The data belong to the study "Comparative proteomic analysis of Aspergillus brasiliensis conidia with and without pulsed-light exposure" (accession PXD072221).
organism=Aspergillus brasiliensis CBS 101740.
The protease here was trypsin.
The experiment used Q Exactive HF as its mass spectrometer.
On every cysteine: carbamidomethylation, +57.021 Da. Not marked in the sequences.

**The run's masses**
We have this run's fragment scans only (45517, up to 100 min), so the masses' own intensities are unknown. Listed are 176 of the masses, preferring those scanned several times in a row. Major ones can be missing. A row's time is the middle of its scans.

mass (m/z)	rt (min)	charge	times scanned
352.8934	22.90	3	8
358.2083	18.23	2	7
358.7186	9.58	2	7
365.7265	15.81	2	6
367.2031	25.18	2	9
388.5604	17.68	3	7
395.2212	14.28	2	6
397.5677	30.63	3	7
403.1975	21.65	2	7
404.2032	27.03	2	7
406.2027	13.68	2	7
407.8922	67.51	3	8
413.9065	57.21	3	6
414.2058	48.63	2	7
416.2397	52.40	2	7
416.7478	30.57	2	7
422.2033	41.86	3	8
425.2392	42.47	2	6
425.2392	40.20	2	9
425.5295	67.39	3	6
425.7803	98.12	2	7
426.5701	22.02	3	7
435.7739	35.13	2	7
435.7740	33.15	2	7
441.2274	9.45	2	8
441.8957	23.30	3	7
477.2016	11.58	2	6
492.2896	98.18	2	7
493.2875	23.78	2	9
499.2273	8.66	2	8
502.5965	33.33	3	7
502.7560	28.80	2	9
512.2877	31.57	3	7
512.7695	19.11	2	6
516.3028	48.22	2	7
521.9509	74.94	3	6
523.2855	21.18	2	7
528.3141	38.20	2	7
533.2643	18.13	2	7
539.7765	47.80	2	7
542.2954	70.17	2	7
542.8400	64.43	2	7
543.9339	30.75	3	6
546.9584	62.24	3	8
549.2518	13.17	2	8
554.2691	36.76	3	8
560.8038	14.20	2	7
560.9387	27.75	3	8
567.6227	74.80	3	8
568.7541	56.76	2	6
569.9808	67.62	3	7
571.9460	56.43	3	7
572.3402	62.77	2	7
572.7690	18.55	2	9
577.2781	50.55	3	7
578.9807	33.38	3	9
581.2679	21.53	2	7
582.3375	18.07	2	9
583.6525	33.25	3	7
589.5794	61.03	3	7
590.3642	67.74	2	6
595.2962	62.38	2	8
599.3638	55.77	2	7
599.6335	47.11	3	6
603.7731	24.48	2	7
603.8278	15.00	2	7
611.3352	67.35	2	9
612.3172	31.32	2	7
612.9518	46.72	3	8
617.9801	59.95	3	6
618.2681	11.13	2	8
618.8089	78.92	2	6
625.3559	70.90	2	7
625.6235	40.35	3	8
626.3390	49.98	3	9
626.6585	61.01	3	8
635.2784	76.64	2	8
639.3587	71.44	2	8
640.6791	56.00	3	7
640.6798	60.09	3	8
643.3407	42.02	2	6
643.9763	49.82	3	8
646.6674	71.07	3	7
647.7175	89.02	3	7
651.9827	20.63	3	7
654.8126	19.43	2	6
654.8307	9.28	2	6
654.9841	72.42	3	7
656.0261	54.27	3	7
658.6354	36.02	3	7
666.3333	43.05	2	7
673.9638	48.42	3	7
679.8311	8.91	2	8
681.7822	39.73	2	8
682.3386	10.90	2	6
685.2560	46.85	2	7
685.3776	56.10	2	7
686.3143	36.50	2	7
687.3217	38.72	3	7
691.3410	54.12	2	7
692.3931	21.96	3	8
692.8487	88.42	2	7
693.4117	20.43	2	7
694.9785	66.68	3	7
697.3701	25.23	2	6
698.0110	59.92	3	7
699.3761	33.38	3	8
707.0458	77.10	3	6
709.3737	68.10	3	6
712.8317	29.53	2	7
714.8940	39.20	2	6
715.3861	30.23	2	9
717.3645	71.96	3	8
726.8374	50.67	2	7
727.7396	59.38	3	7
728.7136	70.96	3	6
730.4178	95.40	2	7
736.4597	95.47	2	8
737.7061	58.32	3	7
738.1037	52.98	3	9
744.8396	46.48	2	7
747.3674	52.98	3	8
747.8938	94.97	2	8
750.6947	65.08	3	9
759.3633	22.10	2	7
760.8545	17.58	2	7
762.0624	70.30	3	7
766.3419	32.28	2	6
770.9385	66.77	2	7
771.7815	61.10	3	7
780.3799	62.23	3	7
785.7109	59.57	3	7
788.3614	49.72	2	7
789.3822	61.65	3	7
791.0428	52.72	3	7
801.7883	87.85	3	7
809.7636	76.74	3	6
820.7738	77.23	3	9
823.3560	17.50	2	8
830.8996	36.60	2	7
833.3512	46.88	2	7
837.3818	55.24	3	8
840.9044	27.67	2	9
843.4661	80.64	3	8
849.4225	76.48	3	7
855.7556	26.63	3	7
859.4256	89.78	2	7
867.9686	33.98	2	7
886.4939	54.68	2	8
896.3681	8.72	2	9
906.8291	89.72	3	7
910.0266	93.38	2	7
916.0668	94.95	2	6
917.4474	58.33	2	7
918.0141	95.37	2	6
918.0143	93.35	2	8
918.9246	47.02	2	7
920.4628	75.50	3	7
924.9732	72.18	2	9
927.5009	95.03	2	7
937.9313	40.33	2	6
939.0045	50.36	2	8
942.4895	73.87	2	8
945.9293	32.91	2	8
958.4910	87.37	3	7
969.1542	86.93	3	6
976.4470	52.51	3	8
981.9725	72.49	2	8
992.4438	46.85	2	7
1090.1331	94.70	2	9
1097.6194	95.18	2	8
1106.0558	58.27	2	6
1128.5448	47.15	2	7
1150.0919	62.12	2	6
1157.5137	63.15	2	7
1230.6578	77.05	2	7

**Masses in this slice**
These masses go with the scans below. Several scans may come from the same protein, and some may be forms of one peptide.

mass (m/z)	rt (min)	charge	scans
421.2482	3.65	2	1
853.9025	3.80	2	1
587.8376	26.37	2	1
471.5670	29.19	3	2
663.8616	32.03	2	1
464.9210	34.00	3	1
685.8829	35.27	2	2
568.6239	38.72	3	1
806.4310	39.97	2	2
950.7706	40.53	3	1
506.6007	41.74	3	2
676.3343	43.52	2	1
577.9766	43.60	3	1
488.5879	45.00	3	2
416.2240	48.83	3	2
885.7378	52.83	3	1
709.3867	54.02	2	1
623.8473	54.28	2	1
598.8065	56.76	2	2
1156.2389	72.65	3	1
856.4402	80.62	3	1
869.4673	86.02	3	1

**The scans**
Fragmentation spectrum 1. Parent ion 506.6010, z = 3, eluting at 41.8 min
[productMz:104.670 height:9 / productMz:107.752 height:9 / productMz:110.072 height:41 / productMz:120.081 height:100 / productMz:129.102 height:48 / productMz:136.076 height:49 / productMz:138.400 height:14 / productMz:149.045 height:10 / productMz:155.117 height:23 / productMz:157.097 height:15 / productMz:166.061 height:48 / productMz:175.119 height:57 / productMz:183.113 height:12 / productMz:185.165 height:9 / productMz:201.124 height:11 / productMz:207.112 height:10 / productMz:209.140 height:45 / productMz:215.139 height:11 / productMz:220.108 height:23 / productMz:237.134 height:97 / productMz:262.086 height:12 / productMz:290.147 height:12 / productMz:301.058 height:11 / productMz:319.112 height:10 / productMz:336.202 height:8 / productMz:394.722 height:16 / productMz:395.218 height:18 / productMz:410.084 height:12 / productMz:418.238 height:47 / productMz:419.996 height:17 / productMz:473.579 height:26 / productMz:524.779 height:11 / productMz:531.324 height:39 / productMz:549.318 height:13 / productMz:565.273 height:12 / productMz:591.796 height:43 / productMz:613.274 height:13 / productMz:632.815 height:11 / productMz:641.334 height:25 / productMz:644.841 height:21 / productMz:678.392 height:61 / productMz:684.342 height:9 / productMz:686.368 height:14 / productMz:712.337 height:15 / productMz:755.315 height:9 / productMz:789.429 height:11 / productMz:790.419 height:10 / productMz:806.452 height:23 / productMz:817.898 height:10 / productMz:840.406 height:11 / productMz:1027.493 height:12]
Ranked matches: {"VHVGDGFQFLKDR": 0.99}
Peak labels:
imm. H: 110.072
imm. F: 120.081
int(VG-CO): 129.102
int(VG): 157.097
y1: 175.119
a2: 209.140
b2: 237.134
y2: 290.147
b3: 336.202
y6-H2O 2+: 394.722
y6-NH3 2+: 395.218
y3: 418.238
y12 3+: 473.579
y4: 531.324
b6: 565.273
y10 2+: 591.796
y11-NH3 2+: 632.815
y11 2+: 641.334
y5: 678.392
a7: 684.342
b7: 712.337
y6-NH3: 789.429
y6: 806.452
b8: 840.406

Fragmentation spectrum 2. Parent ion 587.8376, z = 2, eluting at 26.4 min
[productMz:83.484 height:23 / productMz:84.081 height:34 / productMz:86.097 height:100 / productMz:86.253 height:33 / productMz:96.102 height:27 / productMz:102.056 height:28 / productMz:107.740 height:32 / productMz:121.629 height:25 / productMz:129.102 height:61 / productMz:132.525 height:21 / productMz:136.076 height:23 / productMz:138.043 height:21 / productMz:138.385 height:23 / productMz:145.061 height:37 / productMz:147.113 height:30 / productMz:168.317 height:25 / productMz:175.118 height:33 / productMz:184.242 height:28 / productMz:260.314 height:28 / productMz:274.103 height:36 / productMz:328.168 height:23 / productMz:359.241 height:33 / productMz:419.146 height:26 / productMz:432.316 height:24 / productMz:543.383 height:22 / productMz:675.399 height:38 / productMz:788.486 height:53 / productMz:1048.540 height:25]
Ranked matches: {"SGELLTGELKK": 0.99}
Peak labels:
imm. K-NH3: 84.081
imm. L/I: 86.097
imm. E: 102.056
y1-H2O: 129.102
b2: 145.061
y1: 147.113
b3: 274.103
y6: 675.399
y7: 788.486

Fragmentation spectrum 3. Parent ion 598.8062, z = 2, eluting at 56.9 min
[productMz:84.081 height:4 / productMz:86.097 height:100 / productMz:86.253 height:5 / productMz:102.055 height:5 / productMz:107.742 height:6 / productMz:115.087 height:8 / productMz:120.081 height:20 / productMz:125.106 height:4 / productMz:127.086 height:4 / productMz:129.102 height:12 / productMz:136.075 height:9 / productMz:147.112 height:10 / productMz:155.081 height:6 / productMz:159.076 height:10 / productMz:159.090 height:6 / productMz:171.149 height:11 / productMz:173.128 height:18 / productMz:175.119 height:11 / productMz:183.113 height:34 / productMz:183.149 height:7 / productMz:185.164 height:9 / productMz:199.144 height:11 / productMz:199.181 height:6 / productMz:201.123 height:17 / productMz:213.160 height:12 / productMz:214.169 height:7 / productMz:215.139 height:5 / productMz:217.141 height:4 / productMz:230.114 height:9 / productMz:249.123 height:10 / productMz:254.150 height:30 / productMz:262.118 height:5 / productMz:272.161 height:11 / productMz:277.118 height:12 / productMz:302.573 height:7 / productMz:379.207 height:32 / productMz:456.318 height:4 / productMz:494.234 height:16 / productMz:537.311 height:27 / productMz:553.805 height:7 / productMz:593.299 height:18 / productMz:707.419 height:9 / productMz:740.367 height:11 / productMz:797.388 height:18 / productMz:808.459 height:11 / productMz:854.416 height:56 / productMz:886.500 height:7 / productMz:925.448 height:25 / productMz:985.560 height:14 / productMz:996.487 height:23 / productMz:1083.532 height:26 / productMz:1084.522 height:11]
Ranked matches: {"ISAAGGFVDFGR": 0.99}
Peak labels:
imm. L/I: 86.097
imm. F: 120.081
int(SA): 159.076
a2: 173.128
y1: 175.119
b2-H2O: 183.113
b2: 201.123
int(SAA): 230.114
b3-H2O: 254.150
int(GGF): 262.118
b3: 272.161
y3: 379.207
y4: 494.234
y5: 593.299
y6: 740.367
y7: 797.388
y8: 854.416
y9: 925.448
y10: 996.487
y11: 1083.532

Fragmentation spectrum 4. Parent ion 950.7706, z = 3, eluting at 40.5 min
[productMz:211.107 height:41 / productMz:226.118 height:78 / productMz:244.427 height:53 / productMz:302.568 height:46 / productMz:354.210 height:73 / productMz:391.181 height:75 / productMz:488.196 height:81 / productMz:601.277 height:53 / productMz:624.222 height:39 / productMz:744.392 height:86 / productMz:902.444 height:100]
Ranked matches: {"TDAAEISESPSTAEGSSGSALGTPQKPTSS": 0.60, "something unlisted": 0.40}
Peak labels:
int(PQ): 226.118
int(PQK): 354.210
y4: 391.181
b5: 488.196
b6: 601.277
y7: 744.392
y9: 902.444

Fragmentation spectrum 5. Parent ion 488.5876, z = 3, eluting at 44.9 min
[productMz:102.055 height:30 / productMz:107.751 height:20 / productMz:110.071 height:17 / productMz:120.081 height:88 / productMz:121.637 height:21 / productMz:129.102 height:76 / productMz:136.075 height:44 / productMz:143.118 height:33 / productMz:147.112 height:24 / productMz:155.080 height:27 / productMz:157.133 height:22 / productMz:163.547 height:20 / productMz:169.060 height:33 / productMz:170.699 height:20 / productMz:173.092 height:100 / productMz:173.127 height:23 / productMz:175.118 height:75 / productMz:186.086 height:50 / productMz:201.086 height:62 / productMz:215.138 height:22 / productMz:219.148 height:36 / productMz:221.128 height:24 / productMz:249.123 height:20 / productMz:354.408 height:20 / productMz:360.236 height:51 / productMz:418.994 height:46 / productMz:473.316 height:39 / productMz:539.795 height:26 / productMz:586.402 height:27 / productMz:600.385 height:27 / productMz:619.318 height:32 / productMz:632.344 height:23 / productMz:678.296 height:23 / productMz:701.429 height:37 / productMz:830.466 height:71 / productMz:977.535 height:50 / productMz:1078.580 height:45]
Ranked matches: {"AEGQTFEDLIGKR": 0.99}
Peak labels:
imm. E: 102.055
imm. F: 120.081
a2: 173.092
y1: 175.118
int(GQ): 186.086
b2: 201.086
int(TF-CO): 221.128
int(TF): 249.123
y3: 360.236
y4: 473.316
y9 2+: 539.795
y5: 586.402
y11 2+: 632.344
y6: 701.429
y7: 830.466
y8: 977.535
y9: 1078.580

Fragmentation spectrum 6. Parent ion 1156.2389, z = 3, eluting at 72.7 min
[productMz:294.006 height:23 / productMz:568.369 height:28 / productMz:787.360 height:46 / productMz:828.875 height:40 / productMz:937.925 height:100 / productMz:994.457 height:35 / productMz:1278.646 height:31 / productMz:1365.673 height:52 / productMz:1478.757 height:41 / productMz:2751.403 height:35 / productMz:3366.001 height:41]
Ranked matches: {"LWTEFRQQYLISSGM[+15.9949]MIAEYSRVDIEQR at M+1": 0.15, "LWTEFRQQYLISSGMM[+15.9949]IAEYSRVDIEQR at M+1": 0.15, "something unlisted": 0.70}
Positional isomers that this scan does not fully resolve.
Peak labels under the best match:
b16 2+: 994.457
b10: 1365.673
b11: 1478.757

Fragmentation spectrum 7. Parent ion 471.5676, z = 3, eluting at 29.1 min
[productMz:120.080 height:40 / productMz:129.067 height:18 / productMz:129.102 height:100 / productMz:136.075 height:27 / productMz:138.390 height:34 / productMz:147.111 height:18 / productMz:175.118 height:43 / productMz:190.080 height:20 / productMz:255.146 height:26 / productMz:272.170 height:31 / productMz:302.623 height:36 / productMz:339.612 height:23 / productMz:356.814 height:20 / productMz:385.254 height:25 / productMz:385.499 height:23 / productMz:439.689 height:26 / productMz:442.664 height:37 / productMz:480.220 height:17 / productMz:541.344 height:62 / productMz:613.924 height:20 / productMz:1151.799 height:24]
Ranked matches: unassigned

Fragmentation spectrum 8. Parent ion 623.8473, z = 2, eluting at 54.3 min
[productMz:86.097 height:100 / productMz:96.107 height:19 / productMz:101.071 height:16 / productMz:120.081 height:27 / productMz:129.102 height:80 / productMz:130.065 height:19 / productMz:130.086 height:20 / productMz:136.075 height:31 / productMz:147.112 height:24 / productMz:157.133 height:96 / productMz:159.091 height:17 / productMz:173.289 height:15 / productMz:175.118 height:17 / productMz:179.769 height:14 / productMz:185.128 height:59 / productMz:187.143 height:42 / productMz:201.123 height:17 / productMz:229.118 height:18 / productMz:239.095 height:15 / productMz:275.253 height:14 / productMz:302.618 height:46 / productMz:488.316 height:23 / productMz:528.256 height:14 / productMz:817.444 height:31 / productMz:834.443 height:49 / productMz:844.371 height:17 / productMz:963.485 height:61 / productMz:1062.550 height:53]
Ranked matches: {"AIVESQMLSLR": 0.98}
Peak labels:
imm. L/I: 86.097
imm. Q: 101.071
a2: 157.133
y1: 175.118
b2: 185.128
int(LS): 201.123
int(VE): 229.118
y4: 488.316
y7: 834.443
y8: 963.485
y9: 1062.550

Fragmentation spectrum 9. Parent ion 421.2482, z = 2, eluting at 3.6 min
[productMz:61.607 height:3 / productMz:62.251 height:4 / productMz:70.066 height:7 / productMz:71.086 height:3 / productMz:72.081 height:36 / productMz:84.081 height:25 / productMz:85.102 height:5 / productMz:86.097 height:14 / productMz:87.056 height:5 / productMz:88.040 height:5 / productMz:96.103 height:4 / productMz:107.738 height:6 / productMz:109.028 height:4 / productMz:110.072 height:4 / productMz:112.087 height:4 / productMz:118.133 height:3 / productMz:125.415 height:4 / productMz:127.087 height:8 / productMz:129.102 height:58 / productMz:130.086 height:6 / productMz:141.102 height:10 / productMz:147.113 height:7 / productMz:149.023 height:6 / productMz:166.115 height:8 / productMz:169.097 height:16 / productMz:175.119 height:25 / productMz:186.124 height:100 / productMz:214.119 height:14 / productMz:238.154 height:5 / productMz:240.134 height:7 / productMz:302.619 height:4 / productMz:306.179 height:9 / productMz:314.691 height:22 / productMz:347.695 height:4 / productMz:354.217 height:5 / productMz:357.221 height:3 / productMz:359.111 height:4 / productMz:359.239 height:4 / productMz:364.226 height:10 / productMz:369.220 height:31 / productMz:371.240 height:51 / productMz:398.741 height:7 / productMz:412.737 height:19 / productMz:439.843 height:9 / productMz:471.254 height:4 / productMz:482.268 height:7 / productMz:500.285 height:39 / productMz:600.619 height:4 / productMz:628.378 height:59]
Ranked matches: {"NVKEPVR": 0.98}
Peak labels:
imm. P: 70.066
imm. V: 72.081
imm. K-NH3: 84.081
a1: 87.056
imm. R-NH3: 112.087
y1: 175.119
a2: 186.124
b2: 214.119
y5-NH3 2+: 306.179
y5 2+: 314.691
y3-NH3: 354.217
y6 2+: 364.226
y3: 371.240
prec-NH3 2+: 412.737
b4: 471.254
y4-H2O: 482.268
y4: 500.285
y5: 628.378

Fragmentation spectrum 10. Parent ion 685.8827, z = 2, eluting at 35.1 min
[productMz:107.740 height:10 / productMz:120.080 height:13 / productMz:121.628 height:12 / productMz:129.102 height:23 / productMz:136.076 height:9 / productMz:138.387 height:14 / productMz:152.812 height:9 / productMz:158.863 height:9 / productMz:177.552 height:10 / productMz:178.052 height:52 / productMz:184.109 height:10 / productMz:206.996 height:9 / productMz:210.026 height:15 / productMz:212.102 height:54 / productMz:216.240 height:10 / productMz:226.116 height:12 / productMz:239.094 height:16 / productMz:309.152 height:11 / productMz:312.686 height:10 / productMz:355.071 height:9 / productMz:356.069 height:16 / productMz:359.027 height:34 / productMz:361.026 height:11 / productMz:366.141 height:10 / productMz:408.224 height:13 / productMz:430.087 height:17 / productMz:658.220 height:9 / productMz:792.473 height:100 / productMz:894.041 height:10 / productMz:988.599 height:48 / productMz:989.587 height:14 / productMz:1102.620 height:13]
Ranked matches: {"GNPNPVPAPAPAIR": 0.60, "something unlisted": 0.40}
Peak labels:
b4-NH3: 366.141
int(PNPV): 408.224
y8: 792.473
y10: 988.599
y11: 1102.620

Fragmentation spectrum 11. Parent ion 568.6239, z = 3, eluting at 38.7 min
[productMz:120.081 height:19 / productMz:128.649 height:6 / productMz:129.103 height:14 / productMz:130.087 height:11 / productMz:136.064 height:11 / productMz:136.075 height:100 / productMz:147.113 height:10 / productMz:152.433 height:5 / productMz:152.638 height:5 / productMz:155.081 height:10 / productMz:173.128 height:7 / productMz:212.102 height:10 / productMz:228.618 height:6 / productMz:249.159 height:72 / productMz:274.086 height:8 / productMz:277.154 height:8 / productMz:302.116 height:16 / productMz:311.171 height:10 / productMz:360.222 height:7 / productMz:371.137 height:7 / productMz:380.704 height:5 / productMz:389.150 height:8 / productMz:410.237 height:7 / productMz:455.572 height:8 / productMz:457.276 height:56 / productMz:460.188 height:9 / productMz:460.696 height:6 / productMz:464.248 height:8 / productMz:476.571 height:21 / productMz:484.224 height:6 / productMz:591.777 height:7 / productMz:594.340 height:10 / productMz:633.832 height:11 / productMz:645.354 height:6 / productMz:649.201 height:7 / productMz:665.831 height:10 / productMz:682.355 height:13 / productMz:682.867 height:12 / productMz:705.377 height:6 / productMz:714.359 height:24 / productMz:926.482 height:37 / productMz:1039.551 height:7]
Ranked matches: {"YLPGM[+15.9949]SIGFQHPNVK": 0.99}
Peak labels:
imm. F: 120.081
y1-H2O: 129.103
y1-NH3: 130.087
imm. Y: 136.075
y1: 147.113
int(PG): 155.081
int(PN): 212.102
a2: 249.159
b2: 277.154
int(PGM[+15.9949]): 302.116
int(PNV): 311.171
y3: 360.222
int(PGM[+15.9949]S): 389.150
y4: 457.276
y13 3+: 476.571
y5: 594.340
y12-CH4SO 2+: 633.832
y12 2+: 665.831
y13-CH4SO 2+: 682.355
y13 2+: 714.359
y8: 926.482

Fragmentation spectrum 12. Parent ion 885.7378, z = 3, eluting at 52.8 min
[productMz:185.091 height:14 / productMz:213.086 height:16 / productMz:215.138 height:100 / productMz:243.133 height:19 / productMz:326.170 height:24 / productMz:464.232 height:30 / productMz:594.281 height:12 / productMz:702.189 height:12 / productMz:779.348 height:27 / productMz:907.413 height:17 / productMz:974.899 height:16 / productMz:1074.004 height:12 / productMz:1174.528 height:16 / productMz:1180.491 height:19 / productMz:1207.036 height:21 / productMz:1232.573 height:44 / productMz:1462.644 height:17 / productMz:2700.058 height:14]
Ranked matches: no reliable match

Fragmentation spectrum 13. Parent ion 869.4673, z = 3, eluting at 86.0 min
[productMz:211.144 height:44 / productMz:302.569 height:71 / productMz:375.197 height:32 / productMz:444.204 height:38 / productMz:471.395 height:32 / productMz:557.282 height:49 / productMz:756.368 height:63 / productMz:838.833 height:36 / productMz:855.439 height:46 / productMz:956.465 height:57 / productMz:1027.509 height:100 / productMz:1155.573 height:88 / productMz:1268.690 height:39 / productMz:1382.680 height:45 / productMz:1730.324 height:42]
Ranked matches: {"VVDASAIPLVSTANLQATVYAFAER": 0.90}
Peak labels:
int(IP): 211.144
y3: 375.197
y6: 756.368
y7: 855.439
y8: 956.465
y9: 1027.509
y10: 1155.573
y12: 1382.680

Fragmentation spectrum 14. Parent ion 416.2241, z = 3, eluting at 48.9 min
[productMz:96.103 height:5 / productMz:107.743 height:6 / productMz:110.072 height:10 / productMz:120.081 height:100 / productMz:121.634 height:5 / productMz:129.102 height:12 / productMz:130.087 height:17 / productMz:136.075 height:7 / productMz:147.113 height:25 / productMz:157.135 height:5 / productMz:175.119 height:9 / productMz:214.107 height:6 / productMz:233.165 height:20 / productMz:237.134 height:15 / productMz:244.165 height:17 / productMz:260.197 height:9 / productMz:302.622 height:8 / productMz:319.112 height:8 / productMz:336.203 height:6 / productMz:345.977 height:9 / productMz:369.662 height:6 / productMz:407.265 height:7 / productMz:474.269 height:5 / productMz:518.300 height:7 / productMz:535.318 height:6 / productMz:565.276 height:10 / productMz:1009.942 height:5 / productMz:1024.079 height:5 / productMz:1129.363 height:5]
Compared with scan 1, the neutral mass is about 271.13 Da lighter. The peaks in common include that scan's b2, b3 and b6. Shifted by that mass: scan 1's y3 to 147.113 (y1 here), y4 to 260.197 (y2 here), y5 to 407.265 (y3 here), y6 to 535.318 (y4 here).
Ranked matches: {"VHVGDGFQFLK": 0.99}
Peak labels:
imm. H: 110.072
imm. F: 120.081
y1-H2O: 129.102
y1-NH3: 130.087
y1: 147.113
b2: 237.134
y2: 260.197
b3: 336.203
y3: 407.265
y4-NH3: 518.300
y4: 535.318
b6: 565.276

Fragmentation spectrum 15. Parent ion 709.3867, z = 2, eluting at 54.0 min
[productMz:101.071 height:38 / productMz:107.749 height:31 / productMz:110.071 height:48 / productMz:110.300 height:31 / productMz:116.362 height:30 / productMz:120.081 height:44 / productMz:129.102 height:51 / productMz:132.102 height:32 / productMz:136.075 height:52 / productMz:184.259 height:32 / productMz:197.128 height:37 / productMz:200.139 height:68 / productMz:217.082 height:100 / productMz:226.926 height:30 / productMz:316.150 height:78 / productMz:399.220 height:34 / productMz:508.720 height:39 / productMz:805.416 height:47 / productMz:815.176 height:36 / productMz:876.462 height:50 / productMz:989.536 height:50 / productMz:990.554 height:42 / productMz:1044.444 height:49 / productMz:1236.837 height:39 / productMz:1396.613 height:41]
Ranked matches: {"SEVILAAGAFQSPK": 0.90}
Peak labels:
imm. Q: 101.071
imm. F: 120.081
y1-H2O: 129.102
b2: 217.082
b3: 316.150
y8: 805.416
y9: 876.462
y10: 989.536

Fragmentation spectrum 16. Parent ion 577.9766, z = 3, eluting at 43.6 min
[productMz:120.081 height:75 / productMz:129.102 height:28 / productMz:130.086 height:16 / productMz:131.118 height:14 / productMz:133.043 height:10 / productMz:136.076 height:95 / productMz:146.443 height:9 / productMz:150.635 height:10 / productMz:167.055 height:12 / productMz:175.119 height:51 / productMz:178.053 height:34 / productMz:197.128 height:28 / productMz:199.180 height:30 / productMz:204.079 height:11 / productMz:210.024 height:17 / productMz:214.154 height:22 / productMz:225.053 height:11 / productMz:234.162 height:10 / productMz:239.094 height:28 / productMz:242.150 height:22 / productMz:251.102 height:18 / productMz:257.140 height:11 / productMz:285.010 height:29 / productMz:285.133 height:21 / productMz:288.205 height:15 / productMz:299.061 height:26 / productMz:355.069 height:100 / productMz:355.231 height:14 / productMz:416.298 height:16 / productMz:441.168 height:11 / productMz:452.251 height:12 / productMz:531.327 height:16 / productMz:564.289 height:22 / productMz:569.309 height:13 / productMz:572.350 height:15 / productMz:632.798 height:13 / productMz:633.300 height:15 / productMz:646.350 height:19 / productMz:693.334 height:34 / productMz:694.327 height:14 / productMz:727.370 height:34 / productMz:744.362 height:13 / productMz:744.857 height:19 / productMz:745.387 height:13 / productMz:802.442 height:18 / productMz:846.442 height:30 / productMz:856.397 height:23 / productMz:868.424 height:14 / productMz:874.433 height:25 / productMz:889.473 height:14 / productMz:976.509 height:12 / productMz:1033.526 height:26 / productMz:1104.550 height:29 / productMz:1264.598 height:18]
Ranked matches: {"LLQLCAGSSGVDDLKR": 0.90}
Peak labels:
imm. C(cam): 133.043
y1: 175.119
a2: 199.180
b3: 355.231
y3: 416.298
y4: 531.327
y12 2+: 632.798
y12 2+ M+1: 633.300
y5: 646.350
y14-H2O 2+: 744.362
y14-NH3 2+: 744.857
y7: 802.442
y8: 889.473
y9: 976.509
y10: 1033.526
y11: 1104.550
y12: 1264.598

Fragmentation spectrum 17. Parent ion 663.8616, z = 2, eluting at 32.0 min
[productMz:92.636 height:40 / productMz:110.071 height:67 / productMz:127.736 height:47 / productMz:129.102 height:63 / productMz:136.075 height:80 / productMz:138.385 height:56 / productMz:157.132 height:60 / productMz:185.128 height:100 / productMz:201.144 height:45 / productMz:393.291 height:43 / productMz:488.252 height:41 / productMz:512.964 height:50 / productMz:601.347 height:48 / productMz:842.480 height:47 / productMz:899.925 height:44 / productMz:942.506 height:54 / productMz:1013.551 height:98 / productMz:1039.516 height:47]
Ranked matches: {"LAEAGNGLIQANR": 0.90}
Peak labels:
a2: 157.132
b2: 185.128
y4: 488.252
y5: 601.347
y9: 942.506
y10: 1013.551

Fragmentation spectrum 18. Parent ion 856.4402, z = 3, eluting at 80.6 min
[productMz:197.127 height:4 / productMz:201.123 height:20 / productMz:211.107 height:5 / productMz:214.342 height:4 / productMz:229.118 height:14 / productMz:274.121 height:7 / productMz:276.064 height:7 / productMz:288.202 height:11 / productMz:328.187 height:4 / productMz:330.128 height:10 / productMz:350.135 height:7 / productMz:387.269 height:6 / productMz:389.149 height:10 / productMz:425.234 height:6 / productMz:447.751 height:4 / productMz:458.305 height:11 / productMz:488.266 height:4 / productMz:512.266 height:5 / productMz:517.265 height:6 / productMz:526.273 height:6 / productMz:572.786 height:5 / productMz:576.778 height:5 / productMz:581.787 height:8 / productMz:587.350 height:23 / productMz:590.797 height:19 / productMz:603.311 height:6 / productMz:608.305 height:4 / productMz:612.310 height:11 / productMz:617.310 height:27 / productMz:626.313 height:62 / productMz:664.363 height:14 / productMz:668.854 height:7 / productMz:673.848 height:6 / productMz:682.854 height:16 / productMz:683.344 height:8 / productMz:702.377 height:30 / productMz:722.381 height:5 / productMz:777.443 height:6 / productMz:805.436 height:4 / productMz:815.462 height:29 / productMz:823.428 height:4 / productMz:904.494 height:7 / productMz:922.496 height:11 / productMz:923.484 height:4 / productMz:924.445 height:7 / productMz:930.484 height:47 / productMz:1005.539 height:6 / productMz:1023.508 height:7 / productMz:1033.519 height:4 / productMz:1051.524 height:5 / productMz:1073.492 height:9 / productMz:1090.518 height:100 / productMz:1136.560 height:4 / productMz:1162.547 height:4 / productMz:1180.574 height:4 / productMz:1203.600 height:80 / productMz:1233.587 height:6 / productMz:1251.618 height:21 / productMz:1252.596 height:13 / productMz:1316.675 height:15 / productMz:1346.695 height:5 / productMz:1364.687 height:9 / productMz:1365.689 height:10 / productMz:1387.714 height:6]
Ranked matches: {"EVVKHETVEEAILCDIDEAVIR": 0.99}
Peak labels:
a2: 201.123
b2-H2O: 211.107
b2: 229.118
int(LC): 274.121
int(CD): 276.064
y2: 288.202
b3: 328.187
int(EEA): 330.128
y3: 387.269
int(LCD): 389.149
y4: 458.305
b9-H2O 2+: 517.265
b9 2+: 526.273
b10-H2O 2+: 581.787
y5: 587.350
b10 2+: 590.797
b11-H2O 2+: 617.310
b11 2+: 626.313
b12-H2O 2+: 673.848
b12 2+: 682.854
y6: 702.377
b6: 722.381
y7: 815.462
b7: 823.428
b8-H2O: 904.494
b8: 922.496
y8: 930.484
b9-H2O: 1033.519
b9: 1051.524
y9-NH3: 1073.492
y9: 1090.518
b10: 1180.574
y10: 1203.600
b11: 1251.618
y11: 1316.675
b12-H2O: 1346.695
b12: 1364.687
b12 M+1: 1365.689
y12: 1387.714

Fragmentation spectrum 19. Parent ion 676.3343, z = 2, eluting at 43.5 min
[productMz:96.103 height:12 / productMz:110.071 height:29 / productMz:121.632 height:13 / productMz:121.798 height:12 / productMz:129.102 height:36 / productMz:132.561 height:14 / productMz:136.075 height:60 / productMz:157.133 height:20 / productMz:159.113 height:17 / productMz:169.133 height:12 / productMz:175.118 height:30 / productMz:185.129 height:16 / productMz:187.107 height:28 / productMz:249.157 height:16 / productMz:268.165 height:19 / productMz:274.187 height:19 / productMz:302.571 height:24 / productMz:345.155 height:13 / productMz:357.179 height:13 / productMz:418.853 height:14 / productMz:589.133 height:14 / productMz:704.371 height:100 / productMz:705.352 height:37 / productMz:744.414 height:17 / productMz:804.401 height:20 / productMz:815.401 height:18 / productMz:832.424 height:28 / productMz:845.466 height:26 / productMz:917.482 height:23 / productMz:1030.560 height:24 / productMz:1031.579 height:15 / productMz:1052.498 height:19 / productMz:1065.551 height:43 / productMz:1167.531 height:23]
Ranked matches: {"IADGYQPGVFER": 0.99}
Peak labels:
imm. Y: 136.075
a2: 157.133
y1: 175.118
b2: 185.129
b4: 357.179
y6: 704.371
y7-NH3: 815.401
y7: 832.424
y9: 1052.498
y10: 1167.531

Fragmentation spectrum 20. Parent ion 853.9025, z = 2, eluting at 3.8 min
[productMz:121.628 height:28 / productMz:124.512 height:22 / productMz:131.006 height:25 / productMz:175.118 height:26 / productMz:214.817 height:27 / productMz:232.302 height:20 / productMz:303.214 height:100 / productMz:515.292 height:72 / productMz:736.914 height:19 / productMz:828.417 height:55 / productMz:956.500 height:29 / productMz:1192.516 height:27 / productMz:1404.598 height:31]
Ranked matches: {"YSEQNEKPTDPDKR": 0.90}
Peak labels:
y1: 175.118
y2: 303.214
y4: 515.292
y7: 828.417
y8: 956.500
b10: 1192.516
b12: 1404.598

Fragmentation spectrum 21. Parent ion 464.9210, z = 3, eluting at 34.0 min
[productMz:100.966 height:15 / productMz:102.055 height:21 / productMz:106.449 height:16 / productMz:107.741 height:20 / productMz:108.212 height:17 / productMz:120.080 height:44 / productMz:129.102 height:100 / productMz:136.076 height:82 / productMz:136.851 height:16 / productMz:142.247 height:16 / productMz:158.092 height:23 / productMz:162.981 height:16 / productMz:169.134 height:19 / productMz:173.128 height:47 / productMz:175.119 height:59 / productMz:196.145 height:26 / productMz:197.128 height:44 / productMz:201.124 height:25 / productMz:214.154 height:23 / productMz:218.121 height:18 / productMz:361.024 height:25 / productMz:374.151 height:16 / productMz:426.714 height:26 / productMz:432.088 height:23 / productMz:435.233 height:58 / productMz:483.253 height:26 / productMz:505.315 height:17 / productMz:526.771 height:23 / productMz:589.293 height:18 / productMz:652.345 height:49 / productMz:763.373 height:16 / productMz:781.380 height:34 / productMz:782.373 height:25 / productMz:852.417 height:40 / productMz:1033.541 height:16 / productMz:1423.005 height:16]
Ranked matches: {"QLVSLAEGYEKR": 0.99}
Peak labels:
imm. E: 102.055
imm. Y: 136.076
y1-NH3: 158.092
y1: 175.119
a2: 214.154
y7 2+: 426.714
y8 2+: 483.253
y9 2+: 526.771
y5: 652.345
y6-H2O: 763.373
y6: 781.380
y7: 852.417

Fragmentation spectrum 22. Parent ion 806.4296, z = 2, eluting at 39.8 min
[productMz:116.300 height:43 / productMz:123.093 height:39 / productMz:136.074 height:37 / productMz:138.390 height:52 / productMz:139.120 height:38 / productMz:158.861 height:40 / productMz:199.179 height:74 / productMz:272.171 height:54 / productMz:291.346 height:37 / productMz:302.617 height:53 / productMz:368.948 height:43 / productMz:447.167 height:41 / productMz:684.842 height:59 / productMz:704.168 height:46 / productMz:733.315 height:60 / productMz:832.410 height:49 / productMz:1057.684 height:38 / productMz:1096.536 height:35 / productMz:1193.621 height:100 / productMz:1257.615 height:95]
Ranked matches: {"LIQPQTVVM[+15.9949]GQEPR": 0.90}
Peak labels:
a2: 199.179
y2: 272.171
y12-NH3 2+: 684.842
y6: 733.315
y7: 832.410
b11-H2O: 1193.621
y11: 1257.615

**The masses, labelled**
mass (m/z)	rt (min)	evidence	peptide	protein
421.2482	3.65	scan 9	NVKEPVR	PABS domain-containing protein (A0A1L9UP84)
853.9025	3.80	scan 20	YSEQNEKPTDPDKR	Protein phosphatase 2C homolog 2 (A0A1L9UQQ7)
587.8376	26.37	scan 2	SGELLTGELKK	Tryptophan--tRNA ligase, cytoplasmic (A0A1L9UCY0)
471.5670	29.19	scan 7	not assigned	-
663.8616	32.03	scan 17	LAEAGNGLIQANR	methionine--tRNA ligase (A0A1L9UQX2)
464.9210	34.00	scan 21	QLVSLAEGYEKR	MPN domain-containing protein (A0A1L9UM79)
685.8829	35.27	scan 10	GNPNPVPAPAPAIR (uncertain)	Tryptophan--tRNA ligase, cytoplasmic (A0A1L9UCY0), if the peptide is right
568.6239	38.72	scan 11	YLPGM[+15.9949]SIGFQHPNVK	PABS domain-containing protein (A0A1L9UP84)
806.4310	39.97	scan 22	LIQPQTVVM[+15.9949]GQEPR	MPN domain-containing protein (A0A1L9UM79)
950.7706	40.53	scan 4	TDAAEISESPSTAEGSSGSALGTPQKPTSS (uncertain)	Protein phosphatase 2C homolog 2 (A0A1L9UQQ7), if the peptide is right
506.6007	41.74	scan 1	VHVGDGFQFLKDR	PABS domain-containing protein (A0A1L9UP84)
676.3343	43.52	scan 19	IADGYQPGVFER	Xylulose kinase (A0A1L9ULA2)
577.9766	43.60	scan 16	LLQLCAGSSGVDDLKR	Xylulose kinase (A0A1L9ULA2)
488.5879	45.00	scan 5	AEGQTFEDLIGKR	Xylulose kinase (A0A1L9ULA2)
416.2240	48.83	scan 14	VHVGDGFQFLK	PABS domain-containing protein (A0A1L9UP84)
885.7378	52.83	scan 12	not assigned	-
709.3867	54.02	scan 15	SEVILAAGAFQSPK	Glucose-methanol-choline oxidoreductase N-terminal domain-containing protein (A0A1L9UFG4)
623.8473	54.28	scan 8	AIVESQMLSLR	Xylulose kinase (A0A1L9ULA2)
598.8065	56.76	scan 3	ISAAGGFVDFGR	Protein phosphatase 2C homolog 2 (A0A1L9UQQ7)
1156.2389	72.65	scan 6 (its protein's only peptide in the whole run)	LWTEFRQQYLISSGM[+15.9949]MIAEYSRVDIEQR at M+1 (only a guess)	DUF3669 domain-containing protein (A0A1L9UY86), if the peptide is right (rests on one peptide)
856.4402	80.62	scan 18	EVVKHETVEEAILCDIDEAVIR	PABS domain-containing protein (A0A1L9UP84)
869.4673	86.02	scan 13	VVDASAIPLVSTANLQATVYAFAER	Glucose-methanol-choline oxidoreductase N-terminal domain-containing protein (A0A1L9UFG4)

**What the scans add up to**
- Scans 1, 9, 11, 14 and 18: 5 peptides of PABS domain-containing protein (ASPBRDRAFT_194500, A0A1L9UP84). These scans cover residues 103-124, 129-156 and 252-258 of its 293 residues.
- Scans 3 and 20: 2 peptides of Protein phosphatase 2C homolog 2 (ASPBRDRAFT_29204, A0A1L9UQQ7). These scans cover residues 22-35 and 157-168 of its 403 residues. Scan 4 may belong here too.
- Scans 5, 8, 16 and 19: 4 peptides of Xylulose kinase (ASPBRDRAFT_206371, A0A1L9ULA2). These scans cover residues 229-244, 433-443, 515-527 and 537-548 of its 570 residues.
- Scans 13 and 15: 2 peptides of Glucose-methanol-choline oxidoreductase N-terminal domain-containing protein (ASPBRDRAFT_44564, A0A1L9UFG4). These scans cover residues 263-276 and 564-588 of its 600 residues.
- Scans 21 and 22: 2 peptides of MPN domain-containing protein (ASPBRDRAFT_29736, A0A1L9UM79). These scans cover residues 175-188 and 260-271 of its 342 residues.